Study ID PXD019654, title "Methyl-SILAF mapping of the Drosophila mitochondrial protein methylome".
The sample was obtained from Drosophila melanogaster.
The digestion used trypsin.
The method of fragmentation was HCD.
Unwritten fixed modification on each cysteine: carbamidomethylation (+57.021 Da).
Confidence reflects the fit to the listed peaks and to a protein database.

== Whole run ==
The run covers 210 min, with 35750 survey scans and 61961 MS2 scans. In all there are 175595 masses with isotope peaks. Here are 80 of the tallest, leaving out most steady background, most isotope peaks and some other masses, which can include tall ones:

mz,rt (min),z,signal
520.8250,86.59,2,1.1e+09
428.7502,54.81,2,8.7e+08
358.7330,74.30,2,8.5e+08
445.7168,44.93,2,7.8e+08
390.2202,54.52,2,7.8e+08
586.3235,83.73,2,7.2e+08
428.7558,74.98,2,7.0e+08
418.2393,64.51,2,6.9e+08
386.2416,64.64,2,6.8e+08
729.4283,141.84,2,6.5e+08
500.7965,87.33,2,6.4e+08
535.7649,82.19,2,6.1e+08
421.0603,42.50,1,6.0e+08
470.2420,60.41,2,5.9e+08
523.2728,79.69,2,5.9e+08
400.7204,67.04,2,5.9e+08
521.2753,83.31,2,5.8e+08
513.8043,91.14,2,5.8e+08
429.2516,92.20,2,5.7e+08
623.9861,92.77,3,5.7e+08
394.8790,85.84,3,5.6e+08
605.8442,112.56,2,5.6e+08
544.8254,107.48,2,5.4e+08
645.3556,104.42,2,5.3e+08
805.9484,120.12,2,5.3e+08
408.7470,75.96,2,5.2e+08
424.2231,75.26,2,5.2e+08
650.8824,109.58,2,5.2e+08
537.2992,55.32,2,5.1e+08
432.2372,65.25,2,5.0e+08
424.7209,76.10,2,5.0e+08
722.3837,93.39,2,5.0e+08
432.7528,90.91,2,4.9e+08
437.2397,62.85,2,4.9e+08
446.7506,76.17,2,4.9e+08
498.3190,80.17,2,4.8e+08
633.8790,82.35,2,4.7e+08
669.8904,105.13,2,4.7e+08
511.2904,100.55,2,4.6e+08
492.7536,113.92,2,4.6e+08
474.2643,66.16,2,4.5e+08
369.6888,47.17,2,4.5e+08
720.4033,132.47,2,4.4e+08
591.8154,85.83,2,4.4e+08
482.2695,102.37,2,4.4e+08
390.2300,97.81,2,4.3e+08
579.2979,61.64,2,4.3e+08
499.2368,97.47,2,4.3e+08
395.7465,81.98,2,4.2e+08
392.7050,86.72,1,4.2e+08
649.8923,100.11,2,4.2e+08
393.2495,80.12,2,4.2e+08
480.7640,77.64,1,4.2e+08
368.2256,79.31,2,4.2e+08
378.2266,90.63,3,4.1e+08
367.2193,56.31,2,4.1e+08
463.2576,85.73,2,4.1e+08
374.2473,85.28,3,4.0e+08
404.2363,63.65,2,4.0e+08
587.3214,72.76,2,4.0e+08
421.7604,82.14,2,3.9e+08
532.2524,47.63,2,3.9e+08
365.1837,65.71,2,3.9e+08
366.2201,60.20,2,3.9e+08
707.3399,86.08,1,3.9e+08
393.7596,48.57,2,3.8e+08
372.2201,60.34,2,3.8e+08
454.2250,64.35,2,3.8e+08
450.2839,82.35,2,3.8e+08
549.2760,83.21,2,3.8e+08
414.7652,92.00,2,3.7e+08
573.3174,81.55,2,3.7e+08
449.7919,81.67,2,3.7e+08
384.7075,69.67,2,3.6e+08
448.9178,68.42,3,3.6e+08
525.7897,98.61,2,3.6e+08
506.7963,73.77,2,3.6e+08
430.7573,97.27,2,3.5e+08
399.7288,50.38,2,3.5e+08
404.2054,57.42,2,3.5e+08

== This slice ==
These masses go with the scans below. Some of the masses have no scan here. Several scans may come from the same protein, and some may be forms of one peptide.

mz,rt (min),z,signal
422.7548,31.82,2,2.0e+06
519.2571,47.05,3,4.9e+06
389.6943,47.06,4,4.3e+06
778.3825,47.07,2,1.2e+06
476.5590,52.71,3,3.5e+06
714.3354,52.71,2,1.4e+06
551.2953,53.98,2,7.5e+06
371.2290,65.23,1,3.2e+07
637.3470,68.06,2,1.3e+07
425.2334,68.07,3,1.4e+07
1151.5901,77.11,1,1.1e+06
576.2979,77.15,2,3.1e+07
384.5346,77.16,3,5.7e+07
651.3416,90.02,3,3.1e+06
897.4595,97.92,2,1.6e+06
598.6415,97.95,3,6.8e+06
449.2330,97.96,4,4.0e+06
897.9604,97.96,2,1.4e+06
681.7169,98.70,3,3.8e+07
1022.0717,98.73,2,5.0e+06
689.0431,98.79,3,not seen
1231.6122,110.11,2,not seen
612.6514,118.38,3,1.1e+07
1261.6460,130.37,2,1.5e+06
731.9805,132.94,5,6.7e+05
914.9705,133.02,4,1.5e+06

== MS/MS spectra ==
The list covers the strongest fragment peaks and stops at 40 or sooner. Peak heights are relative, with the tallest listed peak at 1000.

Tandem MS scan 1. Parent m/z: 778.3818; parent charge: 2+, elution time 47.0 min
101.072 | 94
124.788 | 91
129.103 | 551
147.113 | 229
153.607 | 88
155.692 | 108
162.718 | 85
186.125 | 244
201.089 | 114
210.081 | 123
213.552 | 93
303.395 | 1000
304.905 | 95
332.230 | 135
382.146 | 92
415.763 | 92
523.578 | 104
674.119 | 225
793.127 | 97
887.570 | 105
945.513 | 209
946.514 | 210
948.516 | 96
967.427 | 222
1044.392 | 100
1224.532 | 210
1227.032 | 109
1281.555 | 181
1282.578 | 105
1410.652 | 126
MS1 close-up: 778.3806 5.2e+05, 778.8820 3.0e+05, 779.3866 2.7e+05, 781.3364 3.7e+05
Matched peaks: 147.113: y1 +K; 332.230: y3 +GK; 201.089: b2 +AE; 967.427: b8; 1224.532: b10 +QE; 1281.555: b11 +G; 129.103: y1-H2O; 101.072: Imm-Q
Peptide matches: {"AEQFYRGDQEGKK": 0.90}
From: 2-oxoglutarate dehydrogenase, mitochondrial (Ogdh1, A8JNU6)

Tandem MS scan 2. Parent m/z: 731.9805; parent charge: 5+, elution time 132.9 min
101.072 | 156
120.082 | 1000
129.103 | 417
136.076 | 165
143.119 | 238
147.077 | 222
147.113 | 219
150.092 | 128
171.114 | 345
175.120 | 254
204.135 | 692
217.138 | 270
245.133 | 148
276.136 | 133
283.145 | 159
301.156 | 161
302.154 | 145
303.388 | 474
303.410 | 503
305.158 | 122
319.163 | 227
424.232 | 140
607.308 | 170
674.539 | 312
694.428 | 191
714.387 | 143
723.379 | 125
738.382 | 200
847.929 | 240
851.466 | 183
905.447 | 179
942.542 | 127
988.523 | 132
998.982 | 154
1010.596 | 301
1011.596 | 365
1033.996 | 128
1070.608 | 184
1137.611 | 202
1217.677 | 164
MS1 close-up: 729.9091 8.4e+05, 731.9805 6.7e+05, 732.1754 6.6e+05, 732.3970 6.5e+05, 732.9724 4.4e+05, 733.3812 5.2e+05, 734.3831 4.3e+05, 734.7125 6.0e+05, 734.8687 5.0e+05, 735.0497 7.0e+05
Matched peaks: 175.120: y1 +R; 738.382: y6; 851.466: y7 +L; 988.523: y8 +H; 847.929: y15++; 905.447: y16++ +D; 1033.996: y19++ +AAD; 694.428: b6; 942.542: b8 +FT; 1070.608: b9 +Q; 1217.677: b10 +F; 276.136: int FAG; 101.072: Imm-Q; 120.082: Imm-F; 136.076: Imm-Y
Peptide matches: {"KPLNQIFTQFAGLEAADDGSGDVKYHLGTYIER at M+2": 0.90}
From: 2-oxoglutarate dehydrogenase, mitochondrial (Ogdh1, A8JNU6)

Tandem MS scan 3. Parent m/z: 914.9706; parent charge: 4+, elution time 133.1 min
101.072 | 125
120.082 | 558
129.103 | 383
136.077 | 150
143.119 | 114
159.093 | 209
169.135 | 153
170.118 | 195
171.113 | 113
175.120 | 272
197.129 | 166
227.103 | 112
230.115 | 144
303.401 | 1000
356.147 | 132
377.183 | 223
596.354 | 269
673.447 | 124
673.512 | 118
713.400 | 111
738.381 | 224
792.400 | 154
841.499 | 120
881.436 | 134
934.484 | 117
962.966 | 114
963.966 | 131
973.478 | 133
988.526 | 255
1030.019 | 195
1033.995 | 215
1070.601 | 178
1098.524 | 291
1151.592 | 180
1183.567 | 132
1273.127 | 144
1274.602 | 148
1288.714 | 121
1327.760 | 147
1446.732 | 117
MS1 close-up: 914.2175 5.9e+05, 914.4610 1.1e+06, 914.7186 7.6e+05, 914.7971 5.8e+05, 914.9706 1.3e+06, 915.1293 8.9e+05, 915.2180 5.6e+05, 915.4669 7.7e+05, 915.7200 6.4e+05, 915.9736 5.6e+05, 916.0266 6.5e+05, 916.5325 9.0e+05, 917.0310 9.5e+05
Matched peaks: 175.120: y1 +R; 738.381: y6; 988.526: y8 +HL; 1151.592: y9 +Y; 962.966: y17++; 1033.995: y19++ +AA; 1098.524: y20++ +E; 1183.567: y22++ +GL; 841.499: b7; 1070.601: b9 +TQ; 1288.714: b11 +FA; 377.183: int FTQ; 713.400: int PLNQIF; 101.072: Imm-Q; 120.082: Imm-F; 136.077: Imm-Y
Peptide matches: {"KPLNQIFTQFAGLEAADDGSGDVKYHLGTYIER at M+3": 0.90}
From: 2-oxoglutarate dehydrogenase, mitochondrial (Ogdh1, A8JNU6)

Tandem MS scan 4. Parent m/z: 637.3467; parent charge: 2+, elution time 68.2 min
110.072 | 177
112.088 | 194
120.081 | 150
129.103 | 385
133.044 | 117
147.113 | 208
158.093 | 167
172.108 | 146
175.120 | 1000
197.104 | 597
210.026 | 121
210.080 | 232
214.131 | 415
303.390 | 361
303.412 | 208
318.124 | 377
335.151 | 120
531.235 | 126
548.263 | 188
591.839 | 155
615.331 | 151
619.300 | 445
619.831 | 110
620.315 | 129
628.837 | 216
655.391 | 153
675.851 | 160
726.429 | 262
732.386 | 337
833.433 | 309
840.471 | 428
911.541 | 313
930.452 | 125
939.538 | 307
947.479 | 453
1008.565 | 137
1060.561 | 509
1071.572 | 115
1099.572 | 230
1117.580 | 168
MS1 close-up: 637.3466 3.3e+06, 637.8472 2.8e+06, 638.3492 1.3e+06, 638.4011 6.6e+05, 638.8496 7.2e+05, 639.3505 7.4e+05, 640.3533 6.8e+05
Matched peaks: 175.120: y1 +R; 335.151: y2 +C; 548.263: y4 +NV; 619.300: y5 +A; 732.386: y6 +L; 833.433: y7 +T; 947.479: y8 +N; 1060.561: y9 +L; 214.131: b2 +GR; 655.391: b6; 726.429: b7 +A; 840.471: b8 +N; 939.538: b9 +V; 1099.572: b10 +C; 158.093: y1-NH3; 318.124: y2-NH3; 531.235: y4-NH3; 930.452: y8-NH3; 197.104: b2-NH3; 911.541: a9; 1071.572: a10; 628.837: precursor-NH3++; 112.088: Imm-R-NH3; 133.044: Imm-C(cam)
Peptide matches: {"GRLNTLANVCR": 0.99}
From: 2-oxoglutarate dehydrogenase, mitochondrial (Ogdh1, A8JNU6)

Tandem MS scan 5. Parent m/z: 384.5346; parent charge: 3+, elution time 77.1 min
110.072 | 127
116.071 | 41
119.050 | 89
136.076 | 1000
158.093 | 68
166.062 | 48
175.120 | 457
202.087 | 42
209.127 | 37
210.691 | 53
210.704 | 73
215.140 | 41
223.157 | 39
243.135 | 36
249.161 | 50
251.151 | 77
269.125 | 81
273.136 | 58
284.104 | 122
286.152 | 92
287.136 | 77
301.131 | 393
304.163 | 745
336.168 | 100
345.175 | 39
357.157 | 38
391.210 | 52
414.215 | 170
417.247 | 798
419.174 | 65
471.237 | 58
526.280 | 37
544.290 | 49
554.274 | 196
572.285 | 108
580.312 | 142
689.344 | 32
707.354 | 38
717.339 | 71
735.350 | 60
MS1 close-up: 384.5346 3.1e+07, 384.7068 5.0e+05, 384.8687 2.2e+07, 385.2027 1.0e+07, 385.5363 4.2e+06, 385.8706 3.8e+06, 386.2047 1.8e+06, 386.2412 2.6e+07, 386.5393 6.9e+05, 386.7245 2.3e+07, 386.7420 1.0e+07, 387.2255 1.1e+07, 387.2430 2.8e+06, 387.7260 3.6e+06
Matched peaks: 175.120: y1 +R; 304.163: y2 +E; 417.247: y3 +I; 209.127: y3++; 580.312: y4 +Y; 301.131: b2 +YH; 414.215: b3 +L; 471.237: b4 +G; 572.285: b5 +T; 735.350: b6 +Y; 158.093: y1-NH3; 286.152: y2-H2O; 287.136: y2-NH3; 554.274: b5-H2O; 717.339: b6-H2O; 273.136: a2; 544.290: a5; 707.354: a6; 215.140: int IE-CO; 223.157: int HL-CO; 243.135: int IE; 251.151: int HL; 110.072: Imm-H; 136.076: Imm-Y
Peptide matches: {"YHLGTYIER": 0.99}
From: 2-oxoglutarate dehydrogenase, mitochondrial (Ogdh1, A8JNU6)

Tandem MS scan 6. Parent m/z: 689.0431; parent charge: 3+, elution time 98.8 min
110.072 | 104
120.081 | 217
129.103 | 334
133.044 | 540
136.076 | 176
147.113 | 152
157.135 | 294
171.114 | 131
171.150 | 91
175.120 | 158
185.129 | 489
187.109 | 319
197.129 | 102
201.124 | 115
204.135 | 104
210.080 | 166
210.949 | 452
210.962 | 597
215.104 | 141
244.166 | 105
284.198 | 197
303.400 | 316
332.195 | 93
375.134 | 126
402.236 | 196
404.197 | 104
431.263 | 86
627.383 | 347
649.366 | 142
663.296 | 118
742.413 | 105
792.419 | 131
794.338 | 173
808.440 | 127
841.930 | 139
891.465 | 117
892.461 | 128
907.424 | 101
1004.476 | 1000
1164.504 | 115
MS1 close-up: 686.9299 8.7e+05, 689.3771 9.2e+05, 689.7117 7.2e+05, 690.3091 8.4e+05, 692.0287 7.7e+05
Matched peaks: 147.113: y1 +K; 204.135: y2 +G; 332.195: y3 +Q; 431.263: y4 +V; 627.383: y6 +PV; 742.413: y7 +D; 841.930: y16++; 891.465: y17++ +V; 185.129: b2 +LA; 284.198: b3 +V; 129.103: y1-H2O; 187.109: y2-NH3; 157.135: a2; 110.072: Imm-H
Peptide matches: {"LAVVANPSHLEAVDPVVQGK + a sodium ion in place of a proton (+21.982 Da) (site open)": 0.40, "something else": 0.60}
From: 2-oxoglutarate dehydrogenase, mitochondrial (Ogdh1, A8JNU6), if the peptide is right

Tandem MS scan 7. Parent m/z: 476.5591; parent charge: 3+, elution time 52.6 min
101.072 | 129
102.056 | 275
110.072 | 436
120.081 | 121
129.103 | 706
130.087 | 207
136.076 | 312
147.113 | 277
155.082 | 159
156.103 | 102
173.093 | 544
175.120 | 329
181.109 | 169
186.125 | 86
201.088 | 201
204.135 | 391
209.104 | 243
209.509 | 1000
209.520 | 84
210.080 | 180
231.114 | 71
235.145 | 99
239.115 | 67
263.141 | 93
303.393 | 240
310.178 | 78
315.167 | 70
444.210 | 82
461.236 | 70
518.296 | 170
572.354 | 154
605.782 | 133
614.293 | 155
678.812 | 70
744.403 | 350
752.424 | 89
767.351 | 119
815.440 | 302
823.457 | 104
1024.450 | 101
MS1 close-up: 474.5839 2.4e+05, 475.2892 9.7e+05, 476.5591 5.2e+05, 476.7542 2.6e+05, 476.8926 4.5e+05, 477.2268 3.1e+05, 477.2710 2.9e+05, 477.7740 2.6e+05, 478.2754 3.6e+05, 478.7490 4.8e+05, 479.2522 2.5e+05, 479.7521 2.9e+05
Against scan 1, the neutral mass is about 128.09 Da lighter. Shared peaks include scan 1's b2 and y1. Shifted by that mass: scan 1's y3 to 204.135 (y2 here).
Matched peaks: 147.113: y1 +K; 204.135: y2 +G; 461.236: y4 +QE; 614.293: y10++; 678.812: y11++ +E; 201.088: b2 +AE; 129.103: y1-H2O; 130.087: y1-NH3; 186.125: y2-H2O; 315.167: y3-H2O; 444.210: y4-NH3; 605.782: y10-NH3++; 173.093: a2; 101.072: Imm-Q; 102.056: Imm-E; 120.081: Imm-F; 136.076: Imm-Y
Peptide matches: {"AEQFYRGDQEGK": 0.90}
From: 2-oxoglutarate dehydrogenase, mitochondrial (Ogdh1, A8JNU6)

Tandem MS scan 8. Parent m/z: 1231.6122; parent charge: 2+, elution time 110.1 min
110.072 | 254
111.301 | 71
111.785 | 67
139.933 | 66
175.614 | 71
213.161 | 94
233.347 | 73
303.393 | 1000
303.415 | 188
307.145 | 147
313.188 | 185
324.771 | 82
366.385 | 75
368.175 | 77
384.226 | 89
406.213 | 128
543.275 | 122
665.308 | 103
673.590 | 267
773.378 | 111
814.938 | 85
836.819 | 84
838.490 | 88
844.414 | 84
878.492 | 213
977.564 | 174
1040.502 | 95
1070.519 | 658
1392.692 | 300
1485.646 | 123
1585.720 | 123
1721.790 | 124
Matched peaks: 307.145: y2 +CK; 406.213: y3 +V; 543.275: y4 +H; 773.378: y6 +VM; 844.414: y7 +A; 1070.519: y9 +PE; 1485.646: y13; 1721.790: y15 +HV; 313.188: b3 +VVN; 384.226: b4 +A; 878.492: b8; 977.564: b9 +V; 1392.692: b13; 368.175: int VMH; 665.308: int PEAVMH; 110.072: Imm-H
Peptide matches: {"VVNAPIFHVNADDPEAVMHVCK": 0.99}
From: 2-oxoglutarate dehydrogenase, mitochondrial (Ogdh1, A8JNU6)

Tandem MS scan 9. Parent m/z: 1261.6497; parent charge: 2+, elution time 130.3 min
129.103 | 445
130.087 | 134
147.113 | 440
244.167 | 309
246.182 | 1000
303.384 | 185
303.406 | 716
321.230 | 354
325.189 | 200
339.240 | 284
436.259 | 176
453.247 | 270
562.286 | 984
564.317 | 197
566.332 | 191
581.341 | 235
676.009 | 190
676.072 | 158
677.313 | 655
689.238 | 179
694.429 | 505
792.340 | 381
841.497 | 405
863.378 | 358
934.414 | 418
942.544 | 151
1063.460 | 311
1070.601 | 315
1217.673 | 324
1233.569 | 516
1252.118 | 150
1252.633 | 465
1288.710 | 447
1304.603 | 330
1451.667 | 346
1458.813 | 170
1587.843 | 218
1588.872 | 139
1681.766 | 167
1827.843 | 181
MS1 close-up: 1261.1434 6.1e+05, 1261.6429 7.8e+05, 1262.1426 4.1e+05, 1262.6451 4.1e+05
Matched peaks: 147.113: y1 +K; 246.182: y2 +V; 562.286: y6; 677.313: y7 +D; 792.340: y8 +D; 863.378: y9 +A; 934.414: y10 +A; 1063.460: y11 +E; 1233.569: y13 +GL; 1304.603: y14 +A; 1451.667: y15 +F; 1827.843: y18 +FTQ; 339.240: b3 +KPL; 581.341: b5 +NQ; 694.429: b6 +I; 841.497: b7 +F; 942.544: b8 +T; 1070.601: b9 +Q; 1217.673: b10 +F; 1288.710: b11 +A; 1458.813: b13 +GL; 129.103: y1-H2O; 130.087: y1-NH3; 321.230: b3-H2O; 436.259: b4-NH3; 564.317: b5-NH3; 1252.633: precursor-NH3++; 325.189: int PLN; 453.247: int PLNQ; 566.332: int PLNQI
Peptide matches: {"KPLNQIFTQFAGLEAADDGSGDVK at M+1": 0.90}
From: 2-oxoglutarate dehydrogenase, mitochondrial (Ogdh1, A8JNU6)

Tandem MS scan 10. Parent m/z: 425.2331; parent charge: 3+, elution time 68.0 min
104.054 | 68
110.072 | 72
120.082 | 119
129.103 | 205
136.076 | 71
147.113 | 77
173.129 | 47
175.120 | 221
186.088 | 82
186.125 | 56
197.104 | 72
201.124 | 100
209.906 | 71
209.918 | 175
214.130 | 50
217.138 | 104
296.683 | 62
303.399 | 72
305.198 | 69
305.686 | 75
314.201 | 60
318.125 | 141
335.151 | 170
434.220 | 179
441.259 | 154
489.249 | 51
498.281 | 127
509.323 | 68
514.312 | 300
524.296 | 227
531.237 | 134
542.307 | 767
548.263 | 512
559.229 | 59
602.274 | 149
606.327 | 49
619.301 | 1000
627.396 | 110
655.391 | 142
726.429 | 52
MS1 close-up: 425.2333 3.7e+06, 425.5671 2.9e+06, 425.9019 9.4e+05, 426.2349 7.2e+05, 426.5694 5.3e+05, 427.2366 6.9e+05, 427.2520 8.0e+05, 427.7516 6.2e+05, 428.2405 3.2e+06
The same neutral mass as scan 4, in a different charge state and at about the same time. Shared peaks include that scan's b2, b6, b7, y1, y2, y4 and y5.
Matched peaks: 175.120: y1 +R; 335.151: y2 +C; 434.220: y3 +V; 548.263: y4 +N; 619.301: y5 +A; 214.130: b2 +GR; 441.259: b4 +LN; 542.307: b5 +T; 655.391: b6 +L; 726.429: b7 +A; 318.125: y2-NH3; 531.237: y4-NH3; 602.274: y5-NH3; 197.104: b2-NH3; 524.296: b5-H2O; 514.312: a5; 627.396: a6; 186.088: int AN
Peptide matches: {"GRLNTLANVCR": 0.99}
From: 2-oxoglutarate dehydrogenase, mitochondrial (Ogdh1, A8JNU6)

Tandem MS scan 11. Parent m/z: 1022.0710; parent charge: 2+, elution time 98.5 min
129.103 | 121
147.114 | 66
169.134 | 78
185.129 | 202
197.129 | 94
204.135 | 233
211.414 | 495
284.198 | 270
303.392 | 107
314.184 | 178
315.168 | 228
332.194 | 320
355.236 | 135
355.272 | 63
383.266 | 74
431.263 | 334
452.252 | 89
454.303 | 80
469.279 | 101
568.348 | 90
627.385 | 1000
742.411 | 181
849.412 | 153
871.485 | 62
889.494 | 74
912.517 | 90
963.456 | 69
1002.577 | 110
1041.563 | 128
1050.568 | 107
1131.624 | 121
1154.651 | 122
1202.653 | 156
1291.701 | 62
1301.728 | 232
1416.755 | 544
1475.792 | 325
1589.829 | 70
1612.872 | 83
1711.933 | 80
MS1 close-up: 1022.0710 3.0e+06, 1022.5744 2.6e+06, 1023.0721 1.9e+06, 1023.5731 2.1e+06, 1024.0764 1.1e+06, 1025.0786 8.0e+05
Matched peaks: 147.114: y1 +K; 204.135: y2 +G; 332.194: y3 +Q; 431.263: y4 +V; 627.385: y6 +PV; 742.411: y7 +D; 912.517: y9 +AV; 1041.563: y10 +E; 1154.651: y11 +L; 1291.701: y12 +H; 1475.792: y14 +PS; 1589.829: y15 +N; 185.129: b2 +LA; 284.198: b3 +V; 383.266: b4 +V; 454.303: b5 +A; 568.348: b6 +N; 889.494: b9 +PSH; 1002.577: b10 +L; 1131.624: b11 +E; 1202.653: b12 +A; 1301.728: b13 +V; 1416.755: b14 +D; 1612.872: b16 +PV; 1711.933: b17 +V; 129.103: y1-H2O; 314.184: y3-H2O; 315.168: y3-NH3; 871.485: b9-H2O; 355.272: a4; 169.134: int PV-CO; 197.129: int PV
Peptide matches: {"LAVVANPSHLEAVDPVVQGK": 0.99}
From: 2-oxoglutarate dehydrogenase, mitochondrial (Ogdh1, A8JNU6)

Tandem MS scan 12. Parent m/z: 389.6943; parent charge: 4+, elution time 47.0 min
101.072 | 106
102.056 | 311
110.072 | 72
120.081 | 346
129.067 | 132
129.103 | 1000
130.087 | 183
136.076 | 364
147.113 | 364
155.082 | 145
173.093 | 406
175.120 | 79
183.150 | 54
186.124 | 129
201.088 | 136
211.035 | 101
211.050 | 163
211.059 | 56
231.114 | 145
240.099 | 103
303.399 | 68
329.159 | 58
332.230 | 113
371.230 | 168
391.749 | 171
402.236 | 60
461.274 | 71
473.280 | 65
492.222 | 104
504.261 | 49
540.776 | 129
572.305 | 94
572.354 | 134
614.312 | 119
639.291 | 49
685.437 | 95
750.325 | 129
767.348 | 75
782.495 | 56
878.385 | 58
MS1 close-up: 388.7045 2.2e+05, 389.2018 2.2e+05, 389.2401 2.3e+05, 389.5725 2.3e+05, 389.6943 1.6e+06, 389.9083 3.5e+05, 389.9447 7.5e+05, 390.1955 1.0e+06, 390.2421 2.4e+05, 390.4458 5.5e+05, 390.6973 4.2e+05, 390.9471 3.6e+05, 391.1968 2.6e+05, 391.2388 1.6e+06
Same neutral mass as scan 1, in a different charge state and at about the same time. The peaks in common include that scan's b2, y1 and y3.
Matched peaks: 147.113: y1 +K; 332.230: y3 +GK; 461.274: y4 +E; 540.776: y9++; 614.312: y10++ +F; 201.088: b2 +AE; 129.103: y1-H2O; 130.087: y1-NH3; 572.305: y5-NH3; 173.093: a2; 329.159: int RGD; 492.222: int YRGD; 101.072: Imm-Q; 102.056: Imm-E; 120.081: Imm-F; 136.076: Imm-Y
Peptide matches: {"AEQFYRGDQEGKK": 0.99}
From: 2-oxoglutarate dehydrogenase, mitochondrial (Ogdh1, A8JNU6)

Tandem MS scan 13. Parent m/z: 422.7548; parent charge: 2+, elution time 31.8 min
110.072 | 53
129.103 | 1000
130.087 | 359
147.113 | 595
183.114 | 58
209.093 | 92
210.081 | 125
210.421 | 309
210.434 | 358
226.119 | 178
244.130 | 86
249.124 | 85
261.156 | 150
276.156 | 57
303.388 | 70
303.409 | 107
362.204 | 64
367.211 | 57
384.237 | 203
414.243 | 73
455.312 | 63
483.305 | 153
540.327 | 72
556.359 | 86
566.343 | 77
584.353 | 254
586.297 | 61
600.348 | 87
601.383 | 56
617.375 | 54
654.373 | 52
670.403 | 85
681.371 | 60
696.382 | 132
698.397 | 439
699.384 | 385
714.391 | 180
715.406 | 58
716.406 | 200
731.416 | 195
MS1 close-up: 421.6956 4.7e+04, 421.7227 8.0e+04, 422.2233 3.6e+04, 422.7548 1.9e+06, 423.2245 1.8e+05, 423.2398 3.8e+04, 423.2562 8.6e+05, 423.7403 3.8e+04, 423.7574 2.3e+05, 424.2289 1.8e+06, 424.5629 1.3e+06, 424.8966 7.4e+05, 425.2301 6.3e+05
Matched peaks: 147.113: y1 +K; 261.156: y2 +N; 362.204: y3 +T; 617.375: y5 +RV; 731.416: y6 +N; 384.237: b3 +LNR; 483.305: b4 +V; 584.353: b5 +T; 698.397: b6 +N; 129.103: y1-H2O; 130.087: y1-NH3; 244.130: y2-NH3; 600.348: y5-NH3; 714.391: y6-NH3; 367.211: b3-NH3; 566.343: b5-H2O; 681.371: b6-NH3; 455.312: a4; 556.359: a5; 670.403: a6; 414.243: precursor-NH3++
Peptide matches: {"LNRVTNK": 0.99}
From: 2-oxoglutarate dehydrogenase, mitochondrial (Ogdh1, A8JNU6)

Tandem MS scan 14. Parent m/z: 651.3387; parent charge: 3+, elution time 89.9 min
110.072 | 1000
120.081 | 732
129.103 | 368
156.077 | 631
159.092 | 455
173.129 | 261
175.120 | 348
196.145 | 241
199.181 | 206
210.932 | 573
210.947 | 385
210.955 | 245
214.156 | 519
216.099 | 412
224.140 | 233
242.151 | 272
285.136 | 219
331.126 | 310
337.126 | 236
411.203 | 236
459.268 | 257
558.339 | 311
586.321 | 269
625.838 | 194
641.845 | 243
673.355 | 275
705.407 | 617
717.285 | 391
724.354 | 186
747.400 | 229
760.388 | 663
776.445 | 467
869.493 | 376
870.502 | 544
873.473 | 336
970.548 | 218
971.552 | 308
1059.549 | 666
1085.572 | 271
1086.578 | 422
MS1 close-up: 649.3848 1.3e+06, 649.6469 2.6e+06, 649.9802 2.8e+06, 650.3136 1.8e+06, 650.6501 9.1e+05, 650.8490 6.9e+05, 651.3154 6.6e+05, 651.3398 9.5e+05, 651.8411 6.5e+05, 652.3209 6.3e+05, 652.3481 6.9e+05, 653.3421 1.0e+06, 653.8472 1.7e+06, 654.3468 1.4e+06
Matched peaks: 175.120: y1 +R; 625.838: y10++; 747.400: y12++ +KD; 110.072: Imm-H; 120.081: Imm-F
Peptide matches: {"ATFHKDCVIDLVGYRR at M+2": 0.60, "something else": 0.40}
From: 2-oxoglutarate dehydrogenase, mitochondrial (Ogdh1, A8JNU6), if the peptide is right

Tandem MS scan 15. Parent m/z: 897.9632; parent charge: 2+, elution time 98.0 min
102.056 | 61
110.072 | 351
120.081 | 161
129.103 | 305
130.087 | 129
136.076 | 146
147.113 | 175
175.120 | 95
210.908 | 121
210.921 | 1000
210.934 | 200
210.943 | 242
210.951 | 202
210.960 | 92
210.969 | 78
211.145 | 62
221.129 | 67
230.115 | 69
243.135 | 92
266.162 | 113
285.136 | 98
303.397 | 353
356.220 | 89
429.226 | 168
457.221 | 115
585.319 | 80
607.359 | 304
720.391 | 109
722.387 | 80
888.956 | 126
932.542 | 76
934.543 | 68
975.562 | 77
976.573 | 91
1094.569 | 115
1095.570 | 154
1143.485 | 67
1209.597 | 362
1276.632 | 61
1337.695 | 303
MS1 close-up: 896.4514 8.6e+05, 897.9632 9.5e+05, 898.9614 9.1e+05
Matched peaks: 175.120: y1 +R; 607.359: y5; 722.387: y6 +D; 934.543: y8 +VI; 1094.569: y9 +C; 1209.597: y10 +D; 1337.695: y11 +K; 457.221: b4; 585.319: b5 +K; 429.226: a4; 110.072: Imm-H; 120.081: Imm-F; 136.076: Imm-Y; 1095.570: y9 13C
Peptide matches: {"ATFHKDCVIDLVGYR at M+1": 0.99}
From: 2-oxoglutarate dehydrogenase, mitochondrial (Ogdh1, A8JNU6)

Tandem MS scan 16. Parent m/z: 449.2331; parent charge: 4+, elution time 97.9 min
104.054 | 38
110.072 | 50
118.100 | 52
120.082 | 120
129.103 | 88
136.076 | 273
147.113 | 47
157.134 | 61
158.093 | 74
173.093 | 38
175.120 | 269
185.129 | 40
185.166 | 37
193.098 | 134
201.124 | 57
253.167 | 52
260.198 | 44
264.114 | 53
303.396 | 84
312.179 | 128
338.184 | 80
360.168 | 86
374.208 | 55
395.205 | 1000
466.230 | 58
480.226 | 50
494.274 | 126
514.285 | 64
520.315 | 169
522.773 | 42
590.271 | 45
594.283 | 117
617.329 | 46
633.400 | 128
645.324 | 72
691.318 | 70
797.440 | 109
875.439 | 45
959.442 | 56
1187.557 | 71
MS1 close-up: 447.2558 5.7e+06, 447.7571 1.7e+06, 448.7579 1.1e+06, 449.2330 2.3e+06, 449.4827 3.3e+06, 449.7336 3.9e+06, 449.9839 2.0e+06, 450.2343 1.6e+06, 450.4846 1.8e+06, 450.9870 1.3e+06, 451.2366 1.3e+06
Matched peaks: 175.120: y1 +R; 338.184: y2 +Y; 395.205: y3 +G; 494.274: y4 +V; 173.093: b2 +AT; 959.442: b8; 480.226: b8++; 1187.557: b10 +ID; 594.283: b10++; 158.093: y1-NH3; 110.072: Imm-H; 120.082: Imm-F; 136.076: Imm-Y
Peptide matches: {"ATFHKDCVIDLVGYR": 0.99}
From: 2-oxoglutarate dehydrogenase, mitochondrial (Ogdh1, A8JNU6)

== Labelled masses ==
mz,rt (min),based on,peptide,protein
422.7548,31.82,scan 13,LNRVTNK,Ogdh1
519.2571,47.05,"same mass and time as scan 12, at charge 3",AEQFYRGDQEGKK,Ogdh1
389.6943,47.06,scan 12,AEQFYRGDQEGKK,Ogdh1
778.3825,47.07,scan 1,AEQFYRGDQEGKK,Ogdh1
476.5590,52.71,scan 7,AEQFYRGDQEGK,Ogdh1
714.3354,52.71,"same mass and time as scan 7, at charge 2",AEQFYRGDQEGK,Ogdh1
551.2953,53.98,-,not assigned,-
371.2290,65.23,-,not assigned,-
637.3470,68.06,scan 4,GRLNTLANVCR,Ogdh1
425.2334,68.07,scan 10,GRLNTLANVCR,Ogdh1
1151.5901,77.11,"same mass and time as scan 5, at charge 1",YHLGTYIER,Ogdh1
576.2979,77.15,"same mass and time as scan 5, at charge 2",YHLGTYIER,Ogdh1
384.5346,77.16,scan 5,YHLGTYIER,Ogdh1
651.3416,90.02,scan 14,ATFHKDCVIDLVGYRR at M+2 (uncertain),"Ogdh1, if the peptide is right"
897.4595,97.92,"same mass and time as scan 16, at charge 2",ATFHKDCVIDLVGYR,Ogdh1
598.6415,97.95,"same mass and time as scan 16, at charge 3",ATFHKDCVIDLVGYR,Ogdh1
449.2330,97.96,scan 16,ATFHKDCVIDLVGYR,Ogdh1
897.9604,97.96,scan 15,ATFHKDCVIDLVGYR at M+1,Ogdh1
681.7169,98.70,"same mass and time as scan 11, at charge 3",LAVVANPSHLEAVDPVVQGK,Ogdh1
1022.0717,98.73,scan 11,LAVVANPSHLEAVDPVVQGK,Ogdh1
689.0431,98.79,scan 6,"LAVVANPSHLEAVDPVVQGK and a sodium ion in place of a proton (+21.982 Da), position not fixed by the fragments (only a guess)","Ogdh1, if the peptide is right"
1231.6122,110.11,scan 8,VVNAPIFHVNADDPEAVMHVCK,Ogdh1
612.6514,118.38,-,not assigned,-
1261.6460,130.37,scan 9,KPLNQIFTQFAGLEAADDGSGDVK at M+1,Ogdh1
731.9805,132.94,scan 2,KPLNQIFTQFAGLEAADDGSGDVKYHLGTYIER at M+2,Ogdh1
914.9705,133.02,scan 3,KPLNQIFTQFAGLEAADDGSGDVKYHLGTYIER at M+3,Ogdh1

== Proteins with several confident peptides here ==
- Scans 1, 2, 3, 4, 5, 7, 8, 9, 10, 11, 12, 13, 15 and 16: 10 peptides of 2-oxoglutarate dehydrogenase, mitochondrial (Ogdh1, A8JNU6). These scans cover residues 308-358, 362-381, 384-396, 461-482 and 489-503 of its 1105 residues. Scans 6 and 14 may belong here too.